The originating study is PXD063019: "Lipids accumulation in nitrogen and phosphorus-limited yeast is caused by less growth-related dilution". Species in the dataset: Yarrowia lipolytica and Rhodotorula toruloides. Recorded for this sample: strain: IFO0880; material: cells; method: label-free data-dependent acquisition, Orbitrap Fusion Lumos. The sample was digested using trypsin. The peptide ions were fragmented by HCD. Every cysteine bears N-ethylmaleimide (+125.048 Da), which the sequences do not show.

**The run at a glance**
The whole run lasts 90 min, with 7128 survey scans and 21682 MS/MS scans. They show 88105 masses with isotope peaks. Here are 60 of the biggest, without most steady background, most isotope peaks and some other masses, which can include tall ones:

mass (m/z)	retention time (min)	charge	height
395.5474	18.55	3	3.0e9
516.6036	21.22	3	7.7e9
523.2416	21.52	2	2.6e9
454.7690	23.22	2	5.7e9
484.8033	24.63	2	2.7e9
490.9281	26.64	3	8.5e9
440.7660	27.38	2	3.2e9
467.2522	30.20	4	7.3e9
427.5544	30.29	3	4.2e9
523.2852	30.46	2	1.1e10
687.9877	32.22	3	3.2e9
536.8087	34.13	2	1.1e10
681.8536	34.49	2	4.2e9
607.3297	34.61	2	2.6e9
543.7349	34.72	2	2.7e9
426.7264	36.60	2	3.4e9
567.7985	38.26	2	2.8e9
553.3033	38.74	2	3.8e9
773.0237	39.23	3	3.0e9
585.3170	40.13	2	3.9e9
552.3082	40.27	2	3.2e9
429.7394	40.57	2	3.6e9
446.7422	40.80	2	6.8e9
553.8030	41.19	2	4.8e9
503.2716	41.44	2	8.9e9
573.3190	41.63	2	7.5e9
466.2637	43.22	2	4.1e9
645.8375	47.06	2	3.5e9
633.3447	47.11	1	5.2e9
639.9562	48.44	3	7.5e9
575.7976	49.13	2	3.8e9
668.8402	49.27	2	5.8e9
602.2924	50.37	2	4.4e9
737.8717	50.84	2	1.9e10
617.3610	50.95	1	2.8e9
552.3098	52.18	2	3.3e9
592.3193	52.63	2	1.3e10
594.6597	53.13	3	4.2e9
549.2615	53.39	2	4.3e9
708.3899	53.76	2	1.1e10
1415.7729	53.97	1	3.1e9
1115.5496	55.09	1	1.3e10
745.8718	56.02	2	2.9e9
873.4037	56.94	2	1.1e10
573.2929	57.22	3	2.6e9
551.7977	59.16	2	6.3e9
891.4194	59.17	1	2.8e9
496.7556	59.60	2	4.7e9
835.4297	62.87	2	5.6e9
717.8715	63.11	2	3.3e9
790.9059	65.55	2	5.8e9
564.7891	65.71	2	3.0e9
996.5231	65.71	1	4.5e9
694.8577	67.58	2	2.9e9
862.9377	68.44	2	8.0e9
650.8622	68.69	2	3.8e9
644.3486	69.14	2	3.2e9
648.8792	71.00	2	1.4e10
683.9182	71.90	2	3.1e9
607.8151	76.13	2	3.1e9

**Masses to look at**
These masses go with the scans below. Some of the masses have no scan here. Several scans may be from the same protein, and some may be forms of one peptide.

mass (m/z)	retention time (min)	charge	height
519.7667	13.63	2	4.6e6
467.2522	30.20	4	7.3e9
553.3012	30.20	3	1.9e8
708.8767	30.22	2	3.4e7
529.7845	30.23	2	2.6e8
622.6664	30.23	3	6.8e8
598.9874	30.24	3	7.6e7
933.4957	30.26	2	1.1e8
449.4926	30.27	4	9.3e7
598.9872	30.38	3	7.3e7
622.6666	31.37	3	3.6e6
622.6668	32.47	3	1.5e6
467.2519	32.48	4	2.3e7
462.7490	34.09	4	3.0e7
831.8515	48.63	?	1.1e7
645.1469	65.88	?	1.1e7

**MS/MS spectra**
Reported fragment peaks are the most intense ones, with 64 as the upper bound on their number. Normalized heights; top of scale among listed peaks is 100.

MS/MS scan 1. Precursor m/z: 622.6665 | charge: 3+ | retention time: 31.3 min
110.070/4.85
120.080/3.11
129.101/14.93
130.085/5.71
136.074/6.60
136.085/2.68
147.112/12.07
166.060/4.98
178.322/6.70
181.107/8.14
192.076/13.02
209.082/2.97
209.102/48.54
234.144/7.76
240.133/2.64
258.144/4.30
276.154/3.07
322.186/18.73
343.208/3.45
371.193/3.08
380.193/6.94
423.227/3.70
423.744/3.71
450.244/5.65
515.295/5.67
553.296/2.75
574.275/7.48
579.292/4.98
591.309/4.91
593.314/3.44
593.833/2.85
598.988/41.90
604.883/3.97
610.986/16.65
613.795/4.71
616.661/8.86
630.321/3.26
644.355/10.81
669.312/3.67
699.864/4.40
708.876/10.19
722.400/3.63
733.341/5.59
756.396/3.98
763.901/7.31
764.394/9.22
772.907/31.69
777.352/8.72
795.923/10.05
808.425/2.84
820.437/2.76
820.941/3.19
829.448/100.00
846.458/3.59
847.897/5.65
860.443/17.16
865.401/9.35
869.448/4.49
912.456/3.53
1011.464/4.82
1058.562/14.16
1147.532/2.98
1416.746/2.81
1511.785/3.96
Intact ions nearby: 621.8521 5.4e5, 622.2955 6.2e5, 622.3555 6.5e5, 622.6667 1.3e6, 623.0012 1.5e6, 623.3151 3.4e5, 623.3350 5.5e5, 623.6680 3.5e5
Annotated peaks: 147.112 = y1; 276.154 = y2; 423.227 = y3; 591.309 = y5; 423.744 = y7 2+; 1058.562 = y9; 593.833 = y10 2+; 644.355 = y11 2+; 1416.746 = y12; 708.876 = y12 2+; 772.907 = y13 2+; 829.448 = y14 2+; 598.988 = y15 3+; 209.102 = b2; 322.186 = b3; 450.244 = b4; 579.292 = b5; 808.425 = b7; 722.400 = b13 2+; 795.923 = b14 2+; 860.443 = b15 2+; 129.101 = y1-H2O; 130.085 = y1-NH3; 258.144 = y2-H2O; 699.864 = y12-H2O 2+; 763.901 = y13-H2O 2+; 764.394 = y13-NH3 2+; 820.437 = y14-H2O 2+; 820.941 = y14-NH3 2+; 181.107 = a2; 616.661 = precursor-H2O 3+; 371.193 = internal-LQE; 110.070 = H immonium; 120.080 = F immonium
Possible identities: {"AHLQETKPDRVPAFEK": "99%"}
Protein: Translationally-controlled tumor protein homolog (FGENESH: predicted gene_1.141, A0A0K3C766)

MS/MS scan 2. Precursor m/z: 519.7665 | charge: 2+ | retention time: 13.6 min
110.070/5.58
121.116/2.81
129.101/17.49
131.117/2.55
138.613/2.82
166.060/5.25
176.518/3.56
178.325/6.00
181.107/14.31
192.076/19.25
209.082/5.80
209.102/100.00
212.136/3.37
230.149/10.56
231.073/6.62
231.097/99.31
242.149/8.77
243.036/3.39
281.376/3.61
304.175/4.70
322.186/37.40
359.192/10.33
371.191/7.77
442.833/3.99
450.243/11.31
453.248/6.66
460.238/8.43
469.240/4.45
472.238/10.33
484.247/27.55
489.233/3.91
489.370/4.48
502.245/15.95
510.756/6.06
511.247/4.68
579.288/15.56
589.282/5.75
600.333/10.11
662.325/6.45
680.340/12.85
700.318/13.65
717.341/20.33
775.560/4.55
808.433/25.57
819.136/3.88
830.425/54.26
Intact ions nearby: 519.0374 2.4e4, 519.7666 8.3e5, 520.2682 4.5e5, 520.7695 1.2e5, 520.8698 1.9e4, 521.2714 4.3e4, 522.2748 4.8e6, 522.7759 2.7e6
Relative to scan 1, the neutral mass is about 827.46 Da lighter. Shared peaks include that scan's b2, b3, b4, b5 and b7. Shifted by that mass: scan 1's y9 to 231.097 (y2 here), y12 to 589.282 (y5 here).
Annotated peaks: 231.097 = y2; 359.192 = y3; 460.238 = y4; 589.282 = y5; 717.341 = y6; 830.425 = y7; 484.247 = y8 2+; 209.102 = b2; 322.186 = b3; 450.243 = b4; 579.288 = b5; 680.340 = b6; 808.433 = b7; 453.248 = b8 2+; 700.318 = y6-NH3; 304.175 = b3-H2O; 662.325 = b6-H2O; 181.107 = a2; 510.756 = precursor-H2O 2+; 511.247 = precursor-NH3 2+; 230.149 = internal-TK; 242.149 = internal-LQ; 371.191 = internal-LQE; 472.238 = internal-LQET; 110.070 = H immonium
Possible identities: {"AHLQETKPD": "90%"}
Protein: Translationally-controlled tumor protein homolog (FGENESH: predicted gene_1.141, A0A0K3C766)

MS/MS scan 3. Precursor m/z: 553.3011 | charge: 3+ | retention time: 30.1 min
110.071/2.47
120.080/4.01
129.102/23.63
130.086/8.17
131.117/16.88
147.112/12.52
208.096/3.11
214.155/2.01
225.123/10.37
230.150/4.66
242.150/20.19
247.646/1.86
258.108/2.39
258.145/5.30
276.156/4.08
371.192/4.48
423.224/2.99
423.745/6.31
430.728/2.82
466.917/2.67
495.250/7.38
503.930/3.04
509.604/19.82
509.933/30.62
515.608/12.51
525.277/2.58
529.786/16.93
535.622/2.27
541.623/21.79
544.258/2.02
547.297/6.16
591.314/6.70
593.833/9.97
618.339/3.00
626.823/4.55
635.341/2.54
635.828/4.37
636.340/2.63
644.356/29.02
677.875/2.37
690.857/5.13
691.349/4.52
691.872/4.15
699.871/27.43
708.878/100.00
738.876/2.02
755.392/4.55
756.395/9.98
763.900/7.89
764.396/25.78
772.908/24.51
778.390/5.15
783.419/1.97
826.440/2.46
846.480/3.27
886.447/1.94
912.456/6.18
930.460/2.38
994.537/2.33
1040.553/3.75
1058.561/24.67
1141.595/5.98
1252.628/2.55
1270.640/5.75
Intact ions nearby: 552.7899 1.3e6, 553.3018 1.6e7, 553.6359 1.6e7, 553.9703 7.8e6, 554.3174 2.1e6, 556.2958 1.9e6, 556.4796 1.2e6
Against scan 1, this peptide measures about 208.10 Da lighter. Recurring here: scan 1's y3, y5, y7 2+, y9, y10 2+, y11 2+, y12 2+ and y13 2+. Moved by the same mass, divided by the ion's charge: scan 1's b4 to 242.150 (b2 here), b5 to 371.192 (b3 here), b13 2+ to 618.339 (b11 2+ here), b14 2+ to 691.872 (b12 2+ here), b15 2+ to 756.395 (b13 2+ here).
Annotated peaks: 147.112 = y1; 276.156 = y2; 423.224 = y3; 591.314 = y5; 846.480 = y7; 423.745 = y7 2+; 1058.561 = y9; 529.786 = y9 2+; 593.833 = y10 2+; 644.356 = y11 2+; 708.878 = y12 2+; 772.908 = y13 2+; 515.608 = y13 3+; 242.150 = b2; 371.192 = b3; 618.339 = b11 2+; 691.872 = b12 2+; 756.395 = b13 2+; 129.102 = y1-H2O; 130.086 = y1-NH3; 258.145 = y2-H2O; 1040.553 = y9-H2O; 699.871 = y12-H2O 2+; 763.900 = y13-H2O 2+; 764.396 = y13-NH3 2+; 225.123 = b2-NH3; 214.155 = a2; 547.297 = precursor-H2O 3+; 230.150 = internal-TK; 258.108 = internal-QE; 120.080 = F immonium
Possible identities: {"LQETKPDRVPAFEK": "99%"}
Protein: Translationally-controlled tumor protein homolog (FGENESH: predicted gene_1.141, A0A0K3C766)

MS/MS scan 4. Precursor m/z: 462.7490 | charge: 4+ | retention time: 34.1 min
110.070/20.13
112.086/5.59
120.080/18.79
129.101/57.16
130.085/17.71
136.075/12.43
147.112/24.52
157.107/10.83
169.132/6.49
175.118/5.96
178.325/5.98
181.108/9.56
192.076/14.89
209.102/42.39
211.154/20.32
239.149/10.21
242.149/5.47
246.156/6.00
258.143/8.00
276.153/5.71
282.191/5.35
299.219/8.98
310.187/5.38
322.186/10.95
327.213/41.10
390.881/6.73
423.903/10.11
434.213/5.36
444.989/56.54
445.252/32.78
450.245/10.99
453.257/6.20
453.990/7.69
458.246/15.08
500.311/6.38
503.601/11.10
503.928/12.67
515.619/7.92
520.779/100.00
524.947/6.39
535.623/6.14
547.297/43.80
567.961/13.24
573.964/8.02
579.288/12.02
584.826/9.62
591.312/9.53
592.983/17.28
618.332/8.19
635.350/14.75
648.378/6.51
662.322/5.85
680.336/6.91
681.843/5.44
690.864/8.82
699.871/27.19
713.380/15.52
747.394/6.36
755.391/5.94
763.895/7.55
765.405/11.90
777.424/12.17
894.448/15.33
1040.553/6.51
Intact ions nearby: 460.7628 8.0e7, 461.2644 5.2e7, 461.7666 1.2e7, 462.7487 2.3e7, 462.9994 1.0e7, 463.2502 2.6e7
Relative to scan 1, the neutral mass is about 18.01 Da lighter. Shared peaks include that scan's b2, b3, b4, b5, y1, y2 and y5. Shifted by that mass, divided by the ion's charge: scan 1's b13 2+ to 713.380, y9 to 1040.553, y10 2+ to 584.826, y11 2+ to 635.350, y12 2+ to 699.871.
Annotated peaks: 147.112 = y1; 276.153 = y2; 591.312 = y5; 1040.553 = y9; 520.779 = y9 2+; 584.826 = y10 2+; 635.350 = y11 2+; 423.903 = y11 3+; 699.871 = y12 2+; 763.895 = y13 2+; 547.297 = y14 3+; 592.983 = y15 3+; 444.989 = y15 4+; 209.102 = b2; 322.186 = b3; 450.245 = b4; 579.288 = b5; 680.336 = b6; 713.380 = b13 2+; 524.947 = b14 3+; 567.961 = b15 3+; 129.101 = y1-H2O; 130.085 = y1-NH3; 258.143 = y2-H2O; 690.864 = y12-H2O 2+; 755.391 = y13-NH3 2+; 662.322 = b6-H2O; 181.108 = a2; 458.246 = precursor-H2O 4+; 242.149 = internal-LQ; 618.332 = internal-PD(-h2o)RVPA; 110.070 = H immonium; 112.086 = R-NH3 immonium; 120.080 = F immonium
Possible identities: {"AHLQETKPD(-h2o)RVPAFEK": "85%"}
Protein: Translationally-controlled tumor protein homolog (FGENESH: predicted gene_1.141, A0A0K3C766)

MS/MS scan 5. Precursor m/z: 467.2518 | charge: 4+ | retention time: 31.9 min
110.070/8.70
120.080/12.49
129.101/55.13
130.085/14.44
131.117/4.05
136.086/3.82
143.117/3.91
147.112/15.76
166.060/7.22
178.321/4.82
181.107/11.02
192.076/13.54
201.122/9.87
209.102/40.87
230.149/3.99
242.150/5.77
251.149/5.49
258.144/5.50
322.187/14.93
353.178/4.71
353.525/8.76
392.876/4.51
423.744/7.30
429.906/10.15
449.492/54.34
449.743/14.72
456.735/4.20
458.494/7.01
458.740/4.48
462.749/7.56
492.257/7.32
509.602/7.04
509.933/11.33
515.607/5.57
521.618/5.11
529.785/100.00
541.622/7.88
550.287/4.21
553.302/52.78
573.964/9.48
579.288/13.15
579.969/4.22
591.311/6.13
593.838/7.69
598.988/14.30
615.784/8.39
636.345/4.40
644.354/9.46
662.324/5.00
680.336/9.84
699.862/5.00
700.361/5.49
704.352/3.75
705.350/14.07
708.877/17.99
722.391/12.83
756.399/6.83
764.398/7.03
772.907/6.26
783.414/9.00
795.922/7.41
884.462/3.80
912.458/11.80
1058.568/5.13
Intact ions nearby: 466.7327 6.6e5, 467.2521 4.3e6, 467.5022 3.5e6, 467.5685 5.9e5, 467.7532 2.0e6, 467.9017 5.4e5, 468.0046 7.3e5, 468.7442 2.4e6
The same neutral mass as scan 1, in a different charge state. Recurring here: scan 1's y5, y7 2+, y9, y10 2+, y11 2+, y12 2+, y13 2+ and y15 3+.
Annotated peaks: 147.112 = y1; 591.311 = y5; 423.744 = y7 2+; 1058.568 = y9; 529.785 = y9 2+; 353.525 = y9 3+; 593.838 = y10 2+; 644.354 = y11 2+; 429.906 = y11 3+; 708.877 = y12 2+; 772.907 = y13 2+; 515.607 = y13 3+; 553.302 = y14 3+; 598.988 = y15 3+; 449.492 = y15 4+; 209.102 = b2; 322.187 = b3; 579.288 = b5; 680.336 = b6; 392.876 = b10 3+; 722.391 = b13 2+; 795.922 = b14 2+; 573.964 = b15 3+; 129.101 = y1-H2O; 130.085 = y1-NH3; 258.144 = y2-H2O; 700.361 = y12-NH3 2+; 764.398 = y13-NH3 2+; 662.324 = b6-H2O; 181.107 = a2; 462.749 = precursor-H2O 4+; 230.149 = internal-TK; 242.150 = internal-LQ; 251.149 = internal-HL; 636.345 = internal-PDRVPA; 110.070 = H immonium; 120.080 = F immonium; 449.743 = y15 4+ 13C
Possible identities: {"AHLQETKPDRVPAFEK": "99%"}
Protein: Translationally-controlled tumor protein homolog (FGENESH: predicted gene_1.141, A0A0K3C766)

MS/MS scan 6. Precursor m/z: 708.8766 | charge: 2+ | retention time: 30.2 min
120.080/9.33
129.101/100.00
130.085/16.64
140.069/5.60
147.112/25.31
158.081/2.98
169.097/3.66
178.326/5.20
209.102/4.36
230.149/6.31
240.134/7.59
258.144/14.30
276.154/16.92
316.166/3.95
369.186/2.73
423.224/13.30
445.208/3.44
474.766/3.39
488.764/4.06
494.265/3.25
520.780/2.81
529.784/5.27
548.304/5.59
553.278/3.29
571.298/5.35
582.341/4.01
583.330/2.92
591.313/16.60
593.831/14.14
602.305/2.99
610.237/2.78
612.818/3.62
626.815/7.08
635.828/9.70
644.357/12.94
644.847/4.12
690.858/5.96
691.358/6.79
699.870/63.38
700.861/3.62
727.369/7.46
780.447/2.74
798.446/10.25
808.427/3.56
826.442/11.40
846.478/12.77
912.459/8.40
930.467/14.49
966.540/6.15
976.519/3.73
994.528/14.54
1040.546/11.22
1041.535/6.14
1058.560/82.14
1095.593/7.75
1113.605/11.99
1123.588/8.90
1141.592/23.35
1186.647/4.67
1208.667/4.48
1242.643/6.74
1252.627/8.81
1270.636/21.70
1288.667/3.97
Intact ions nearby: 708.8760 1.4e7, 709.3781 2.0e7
Compared with scan 3, this peptide measures about 241.14 Da lighter. The two peak together, so the shorter may have broken off the longer in the ion source. Shared peaks include that scan's y2, y3, y5, y7, y9, y9 2+, y10 2+ and y11 2+. Moved by the same mass, divided by the ion's charge: scan 3's b12 2+ to 571.298 (b10 2+ here), b13 2+ to 635.828 (b11 2+ here).
Annotated peaks: 147.112 = y1; 276.154 = y2; 423.224 = y3; 494.265 = y4; 591.313 = y5; 846.478 = y7; 1058.560 = y9; 529.784 = y9 2+; 1186.647 = y10; 593.831 = y10 2+; 644.357 = y11 2+; 727.369 = b6; 826.442 = b7; 994.528 = b9; 1141.592 = b10; 571.298 = b10 2+; 1270.636 = b11; 635.828 = b11 2+; 129.101 = y1-H2O; 130.085 = y1-NH3; 258.144 = y2-H2O; 1040.546 = y9-H2O; 1041.535 = y9-NH3; 520.780 = y9-H2O 2+; 808.427 = b7-H2O; 976.519 = b9-H2O; 488.764 = b9-H2O 2+; 1123.588 = b10-H2O; 1252.627 = b11-H2O; 626.815 = b11-H2O 2+; 798.446 = a7; 966.540 = a9; 1113.605 = a10; 1242.643 = a11; 699.870 = precursor-H2O 2+; 169.097 = internal-PA; 230.149 = internal-TK; 316.166 = internal-PAF; 369.186 = internal-PDR; 445.208 = internal-PAFE; 120.080 = F immonium
Possible identities: {"ETKPDRVPAFEK": "99%"}
Protein: Translationally-controlled tumor protein homolog (FGENESH: predicted gene_1.141, A0A0K3C766)

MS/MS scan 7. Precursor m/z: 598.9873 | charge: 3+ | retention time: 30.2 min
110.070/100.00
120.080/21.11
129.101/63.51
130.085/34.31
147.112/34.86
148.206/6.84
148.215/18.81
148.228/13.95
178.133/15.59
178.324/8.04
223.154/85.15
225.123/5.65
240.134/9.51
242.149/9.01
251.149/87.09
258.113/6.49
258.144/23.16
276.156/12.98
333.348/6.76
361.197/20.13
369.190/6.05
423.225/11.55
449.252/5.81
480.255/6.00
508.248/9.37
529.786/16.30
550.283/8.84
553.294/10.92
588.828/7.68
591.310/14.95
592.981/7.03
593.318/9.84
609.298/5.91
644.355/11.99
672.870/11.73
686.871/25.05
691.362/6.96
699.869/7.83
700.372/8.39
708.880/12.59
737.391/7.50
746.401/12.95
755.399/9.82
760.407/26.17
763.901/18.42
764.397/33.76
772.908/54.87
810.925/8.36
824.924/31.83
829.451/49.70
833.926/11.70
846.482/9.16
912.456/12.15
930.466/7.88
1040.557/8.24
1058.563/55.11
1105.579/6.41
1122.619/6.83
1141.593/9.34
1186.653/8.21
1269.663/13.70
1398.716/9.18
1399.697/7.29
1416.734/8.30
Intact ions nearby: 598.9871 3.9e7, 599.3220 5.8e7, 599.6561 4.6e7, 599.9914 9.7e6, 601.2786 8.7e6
Compared with scan 1, the neutral mass is about 71.04 Da lighter. Recurring here: that scan's y3, y5, y9, y11 2+, y12, y12 2+, y13 2+ and y14 2+. Shifted by that mass, divided by the ion's charge: that scan's b3 to 251.149 (b2 here), b5 to 508.248 (b4 here), b7 to 737.391 (b6 here), b13 2+ to 686.871 (b12 2+ here), b14 2+ to 760.407 (b13 2+ here).
Annotated peaks: 147.112 = y1; 276.156 = y2; 423.225 = y3; 591.310 = y5; 846.482 = y7; 1058.563 = y9; 529.786 = y9 2+; 1186.653 = y10; 644.355 = y11 2+; 1416.734 = y12; 708.880 = y12 2+; 772.908 = y13 2+; 829.451 = y14 2+; 251.149 = b2; 508.248 = b4; 609.298 = b5; 737.391 = b6; 1105.579 = b9; 553.294 = b9 2+; 686.871 = b12 2+; 760.407 = b13 2+; 824.924 = b14 2+; 129.101 = y1-H2O; 130.085 = y1-NH3; 258.144 = y2-H2O; 1040.557 = y9-H2O; 1398.716 = y12-H2O; 1399.697 = y12-NH3; 699.869 = y12-H2O 2+; 700.372 = y12-NH3 2+; 763.901 = y13-H2O 2+; 764.397 = y13-NH3 2+; 361.197 = b3-H2O; 223.154 = a2; 480.255 = a4; 592.981 = precursor-H2O 3+; 593.318 = precursor-NH3 3+; 242.149 = internal-LQ; 369.190 = internal-PDR; 110.070 = H immonium; 120.080 = F immonium
Possible identities: {"HLQETKPDRVPAFEK": "99%"}
Protein: Translationally-controlled tumor protein homolog (FGENESH: predicted gene_1.141, A0A0K3C766)

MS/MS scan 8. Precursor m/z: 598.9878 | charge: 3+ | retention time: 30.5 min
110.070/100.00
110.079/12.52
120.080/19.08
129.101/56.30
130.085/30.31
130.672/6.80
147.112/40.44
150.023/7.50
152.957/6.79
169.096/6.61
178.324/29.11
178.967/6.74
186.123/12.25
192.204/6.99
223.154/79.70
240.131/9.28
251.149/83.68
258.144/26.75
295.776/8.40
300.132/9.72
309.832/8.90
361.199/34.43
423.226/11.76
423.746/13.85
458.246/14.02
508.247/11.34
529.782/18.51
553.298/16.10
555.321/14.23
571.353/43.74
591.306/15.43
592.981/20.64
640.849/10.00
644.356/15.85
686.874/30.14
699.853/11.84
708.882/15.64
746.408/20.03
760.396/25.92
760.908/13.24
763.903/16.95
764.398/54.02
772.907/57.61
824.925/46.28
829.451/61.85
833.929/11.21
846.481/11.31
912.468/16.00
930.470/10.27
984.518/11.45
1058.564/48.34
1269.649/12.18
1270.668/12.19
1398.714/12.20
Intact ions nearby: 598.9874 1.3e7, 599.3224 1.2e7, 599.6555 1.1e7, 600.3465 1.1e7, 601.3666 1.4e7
Same precursor as scan 7 and at about the same time. The peaks in common include scan 7's y5, y7, y9, y9 2+, y11 2+, y12 2+, y13 2+ and y14 2+.
Annotated peaks: 147.112 = y1; 423.226 = y3; 591.306 = y5; 846.481 = y7; 423.746 = y7 2+; 1058.564 = y9; 529.782 = y9 2+; 644.356 = y11 2+; 708.882 = y12 2+; 772.907 = y13 2+; 829.451 = y14 2+; 251.149 = b2; 508.247 = b4; 553.298 = b9 2+; 686.874 = b12 2+; 760.396 = b13 2+; 824.925 = b14 2+; 129.101 = y1-H2O; 130.085 = y1-NH3; 258.144 = y2-H2O; 1270.668 = y11-NH3; 1398.714 = y12-H2O; 763.903 = y13-H2O 2+; 764.398 = y13-NH3 2+; 361.199 = b3-H2O; 223.154 = a2; 592.981 = precursor-H2O 3+; 169.096 = internal-PA; 110.070 = H immonium; 120.080 = F immonium
Possible identities: {"HLQETKPDRVPAFEK": "99%"}
Protein: Translationally-controlled tumor protein homolog (FGENESH: predicted gene_1.141, A0A0K3C766)

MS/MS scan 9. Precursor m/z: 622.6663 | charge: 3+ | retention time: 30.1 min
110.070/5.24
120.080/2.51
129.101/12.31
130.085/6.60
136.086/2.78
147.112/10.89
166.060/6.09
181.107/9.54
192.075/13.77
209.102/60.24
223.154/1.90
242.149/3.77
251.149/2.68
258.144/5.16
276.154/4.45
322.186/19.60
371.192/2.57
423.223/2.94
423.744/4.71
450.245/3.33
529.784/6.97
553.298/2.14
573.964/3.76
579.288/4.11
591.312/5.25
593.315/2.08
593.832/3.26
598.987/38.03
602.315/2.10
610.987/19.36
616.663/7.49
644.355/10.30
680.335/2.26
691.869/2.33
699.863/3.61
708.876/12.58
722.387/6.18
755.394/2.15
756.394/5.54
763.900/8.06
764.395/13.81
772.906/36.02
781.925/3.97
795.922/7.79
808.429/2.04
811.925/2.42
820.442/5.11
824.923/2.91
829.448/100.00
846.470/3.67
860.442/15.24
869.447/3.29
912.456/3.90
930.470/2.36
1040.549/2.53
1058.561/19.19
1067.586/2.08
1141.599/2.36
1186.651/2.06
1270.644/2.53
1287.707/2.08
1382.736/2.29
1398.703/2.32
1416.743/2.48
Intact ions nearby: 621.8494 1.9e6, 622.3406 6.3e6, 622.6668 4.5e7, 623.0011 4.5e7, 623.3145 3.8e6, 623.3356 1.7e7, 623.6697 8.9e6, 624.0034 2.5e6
Same precursor as scan 1. The peaks in common include that scan's y9, y10 2+, y11 2+, y12, y12 2+, y13 2+, y14 2+ and y15 3+.
Annotated peaks: 147.112 = y1; 276.154 = y2; 423.223 = y3; 591.312 = y5; 423.744 = y7 2+; 1058.561 = y9; 529.784 = y9 2+; 1186.651 = y10; 593.832 = y10 2+; 1287.707 = y11; 644.355 = y11 2+; 1416.743 = y12; 708.876 = y12 2+; 772.906 = y13 2+; 829.448 = y14 2+; 553.298 = y14 3+; 598.987 = y15 3+; 209.102 = b2; 322.186 = b3; 450.245 = b4; 579.288 = b5; 680.335 = b6; 808.429 = b7; 722.387 = b13 2+; 795.922 = b14 2+; 860.442 = b15 2+; 129.101 = y1-H2O; 130.085 = y1-NH3; 258.144 = y2-H2O; 1040.549 = y9-H2O; 763.900 = y13-H2O 2+; 764.395 = y13-NH3 2+; 820.442 = y14-H2O 2+; 181.107 = a2; 616.663 = precursor-H2O 3+; 223.154 = internal-HL-CO; 242.149 = internal-LQ; 251.149 = internal-HL; 371.192 = internal-LQE; 110.070 = H immonium; 120.080 = F immonium
Possible identities: {"AHLQETKPDRVPAFEK": "99%"}
Protein: Translationally-controlled tumor protein homolog (FGENESH: predicted gene_1.141, A0A0K3C766)

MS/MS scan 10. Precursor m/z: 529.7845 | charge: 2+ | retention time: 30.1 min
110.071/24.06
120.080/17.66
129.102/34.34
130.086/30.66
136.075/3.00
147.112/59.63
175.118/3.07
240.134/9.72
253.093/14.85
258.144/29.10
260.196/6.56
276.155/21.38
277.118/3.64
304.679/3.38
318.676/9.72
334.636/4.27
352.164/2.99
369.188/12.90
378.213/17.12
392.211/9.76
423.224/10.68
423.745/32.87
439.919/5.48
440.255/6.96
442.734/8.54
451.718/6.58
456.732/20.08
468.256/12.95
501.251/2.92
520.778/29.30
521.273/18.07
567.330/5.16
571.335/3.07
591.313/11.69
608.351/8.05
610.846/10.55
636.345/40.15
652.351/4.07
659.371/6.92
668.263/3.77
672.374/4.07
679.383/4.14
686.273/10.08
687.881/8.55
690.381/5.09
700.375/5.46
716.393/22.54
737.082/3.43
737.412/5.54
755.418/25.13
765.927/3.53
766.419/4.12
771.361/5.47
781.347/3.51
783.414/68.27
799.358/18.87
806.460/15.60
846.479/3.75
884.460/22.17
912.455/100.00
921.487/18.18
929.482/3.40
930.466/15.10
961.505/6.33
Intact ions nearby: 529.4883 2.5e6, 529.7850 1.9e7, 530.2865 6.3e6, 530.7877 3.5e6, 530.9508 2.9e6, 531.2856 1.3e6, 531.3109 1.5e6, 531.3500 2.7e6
Compared with scan 6, this peptide measures about 358.18 Da lighter. The peaks in common include that scan's y1, y2, y3, y5 and y7. Moved by the same mass, divided by the ion's charge: that scan's b6 to 369.188 (b3 here), b7 to 468.256 (b4 here), b9 to 636.345 (b6 here), b10 to 783.414 (b7 here), b10 2+ to 392.211 (b7 2+ here).
Annotated peaks: 147.112 = y1; 276.155 = y2; 423.224 = y3; 591.313 = y5; 690.381 = y6; 846.479 = y7; 423.745 = y7 2+; 961.505 = y8; 369.188 = b3; 468.256 = b4; 636.345 = b6; 318.676 = b6 2+; 783.414 = b7; 392.211 = b7 2+; 912.455 = b8; 456.732 = b8 2+; 129.102 = y1-H2O; 130.086 = y1-NH3; 258.144 = y2-H2O; 672.374 = y6-H2O; 352.164 = b3-NH3; 608.351 = a6; 755.418 = a7; 884.460 = a8; 520.778 = precursor-H2O 2+; 521.273 = precursor-NH3 2+; 277.118 = internal-FE; 120.080 = F immonium
Possible identities: {"PDRVPAFEK": "99%"}
Protein: Translationally-controlled tumor protein homolog (FGENESH: predicted gene_1.141, A0A0K3C766)

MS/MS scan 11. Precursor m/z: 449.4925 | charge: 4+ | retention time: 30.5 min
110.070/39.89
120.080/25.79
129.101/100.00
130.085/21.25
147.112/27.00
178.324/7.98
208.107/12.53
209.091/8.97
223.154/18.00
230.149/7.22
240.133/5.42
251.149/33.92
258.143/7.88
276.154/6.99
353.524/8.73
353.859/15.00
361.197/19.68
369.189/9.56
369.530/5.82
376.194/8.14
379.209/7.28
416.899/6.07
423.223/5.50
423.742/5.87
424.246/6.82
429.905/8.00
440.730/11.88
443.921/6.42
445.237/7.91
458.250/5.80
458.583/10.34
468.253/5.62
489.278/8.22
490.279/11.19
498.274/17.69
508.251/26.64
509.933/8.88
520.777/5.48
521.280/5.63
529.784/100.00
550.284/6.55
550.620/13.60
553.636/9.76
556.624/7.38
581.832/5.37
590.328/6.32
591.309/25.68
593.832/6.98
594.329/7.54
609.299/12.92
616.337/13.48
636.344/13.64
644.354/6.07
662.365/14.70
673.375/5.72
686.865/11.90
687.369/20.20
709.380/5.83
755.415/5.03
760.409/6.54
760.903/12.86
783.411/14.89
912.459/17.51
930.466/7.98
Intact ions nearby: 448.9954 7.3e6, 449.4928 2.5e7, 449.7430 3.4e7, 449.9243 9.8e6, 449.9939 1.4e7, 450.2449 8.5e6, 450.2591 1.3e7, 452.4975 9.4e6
The same neutral mass as scan 8, at another charge and at about the same time. Shared peaks include scan 8's b12 2+, b13 2+, y1, y3, y5, y7 2+, y9 2+ and y11 2+.
Annotated peaks: 147.112 = y1; 276.154 = y2; 423.223 = y3; 591.309 = y5; 423.742 = y7 2+; 529.784 = y9 2+; 353.524 = y9 3+; 593.832 = y10 2+; 644.354 = y11 2+; 429.905 = y11 3+; 251.149 = b2; 379.209 = b3; 508.251 = b4; 609.299 = b5; 369.189 = b9 3+; 686.865 = b12 2+; 458.250 = b12 3+; 760.409 = b13 2+; 550.284 = b14 3+; 129.101 = y1-H2O; 130.085 = y1-NH3; 258.143 = y2-H2O; 520.777 = y9-H2O 2+; 521.280 = y9-NH3 2+; 361.197 = b3-H2O; 223.154 = a2; 445.237 = precursor-NH3 4+; 230.149 = internal-TK; 468.253 = internal-PDRV; 636.344 = internal-PDRVPA; 110.070 = H immonium; 120.080 = F immonium; 594.329 = y10 2+ 13C
Possible identities: {"HLQETKPDRVPAFEK": "99%"}
Protein: Translationally-controlled tumor protein homolog (FGENESH: predicted gene_1.141, A0A0K3C766)

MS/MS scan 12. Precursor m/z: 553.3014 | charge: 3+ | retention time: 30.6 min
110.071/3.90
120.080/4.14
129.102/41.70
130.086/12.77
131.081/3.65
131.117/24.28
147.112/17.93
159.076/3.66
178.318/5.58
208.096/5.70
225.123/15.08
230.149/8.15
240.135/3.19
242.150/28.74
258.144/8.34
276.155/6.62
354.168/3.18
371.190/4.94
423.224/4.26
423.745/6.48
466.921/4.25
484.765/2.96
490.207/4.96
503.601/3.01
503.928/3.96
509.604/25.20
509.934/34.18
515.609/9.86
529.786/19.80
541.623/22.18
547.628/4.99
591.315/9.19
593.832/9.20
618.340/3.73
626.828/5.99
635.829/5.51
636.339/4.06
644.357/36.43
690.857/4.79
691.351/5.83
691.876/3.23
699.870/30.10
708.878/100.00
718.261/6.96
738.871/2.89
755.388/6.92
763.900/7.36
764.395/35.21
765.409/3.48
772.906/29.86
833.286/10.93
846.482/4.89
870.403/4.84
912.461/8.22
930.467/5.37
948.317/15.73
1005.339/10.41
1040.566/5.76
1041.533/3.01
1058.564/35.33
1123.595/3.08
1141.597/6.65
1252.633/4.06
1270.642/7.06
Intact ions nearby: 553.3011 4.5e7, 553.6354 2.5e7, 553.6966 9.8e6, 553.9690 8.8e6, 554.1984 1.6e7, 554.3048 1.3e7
The same precursor as scan 3 and at about the same time. Recurring here: scan 3's y7 2+, y9, y9 2+, y10 2+, y11 2+, y12 2+, y13 2+ and y13 3+.
Annotated peaks: 147.112 = y1; 276.155 = y2; 423.224 = y3; 591.315 = y5; 846.482 = y7; 423.745 = y7 2+; 1058.564 = y9; 529.786 = y9 2+; 593.832 = y10 2+; 644.357 = y11 2+; 708.878 = y12 2+; 772.906 = y13 2+; 515.609 = y13 3+; 242.150 = b2; 371.190 = b3; 484.765 = b8 2+; 618.340 = b11 2+; 691.876 = b12 2+; 129.102 = y1-H2O; 130.086 = y1-NH3; 258.144 = y2-H2O; 1041.533 = y9-NH3; 699.870 = y12-H2O 2+; 763.900 = y13-H2O 2+; 764.395 = y13-NH3 2+; 225.123 = b2-NH3; 354.168 = b3-NH3; 547.628 = precursor-NH3 3+; 230.149 = internal-TK; 120.080 = F immonium
Possible identities: {"LQETKPDRVPAFEK": "99%"}
Protein: Translationally-controlled tumor protein homolog (FGENESH: predicted gene_1.141, A0A0K3C766)

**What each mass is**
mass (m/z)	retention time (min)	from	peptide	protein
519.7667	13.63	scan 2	AHLQETKPD	Translationally-controlled tumor protein homolog (A0A0K3C766)
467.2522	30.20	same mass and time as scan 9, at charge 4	AHLQETKPDRVPAFEK	Translationally-controlled tumor protein homolog (A0A0K3C766)
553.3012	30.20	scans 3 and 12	LQETKPDRVPAFEK	Translationally-controlled tumor protein homolog (A0A0K3C766)
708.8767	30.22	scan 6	ETKPDRVPAFEK	Translationally-controlled tumor protein homolog (A0A0K3C766)
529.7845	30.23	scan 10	PDRVPAFEK	Translationally-controlled tumor protein homolog (A0A0K3C766)
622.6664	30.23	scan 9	AHLQETKPDRVPAFEK	Translationally-controlled tumor protein homolog (A0A0K3C766)
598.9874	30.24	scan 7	HLQETKPDRVPAFEK	Translationally-controlled tumor protein homolog (A0A0K3C766)
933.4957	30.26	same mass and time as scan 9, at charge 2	AHLQETKPDRVPAFEK	Translationally-controlled tumor protein homolog (A0A0K3C766)
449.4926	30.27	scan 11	HLQETKPDRVPAFEK	Translationally-controlled tumor protein homolog (A0A0K3C766)
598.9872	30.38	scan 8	HLQETKPDRVPAFEK	Translationally-controlled tumor protein homolog (A0A0K3C766)
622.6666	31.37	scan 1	AHLQETKPDRVPAFEK	Translationally-controlled tumor protein homolog (A0A0K3C766)
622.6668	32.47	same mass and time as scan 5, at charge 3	AHLQETKPDRVPAFEK	Translationally-controlled tumor protein homolog (A0A0K3C766)
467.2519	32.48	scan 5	AHLQETKPDRVPAFEK	Translationally-controlled tumor protein homolog (A0A0K3C766)
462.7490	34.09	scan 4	AHLQETKPD(-h2o)RVPAFEK	Translationally-controlled tumor protein homolog (A0A0K3C766)
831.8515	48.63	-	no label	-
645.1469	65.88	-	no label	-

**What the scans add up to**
- Scans 1, 2, 3, 4, 5, 6, 7, 8, 9, 10, 11 and 12: 6 peptides of Translationally-controlled tumor protein homolog (FGENESH: predicted gene_1.141, A0A0K3C766). These scans cover residues 96-111 of its 167 residues.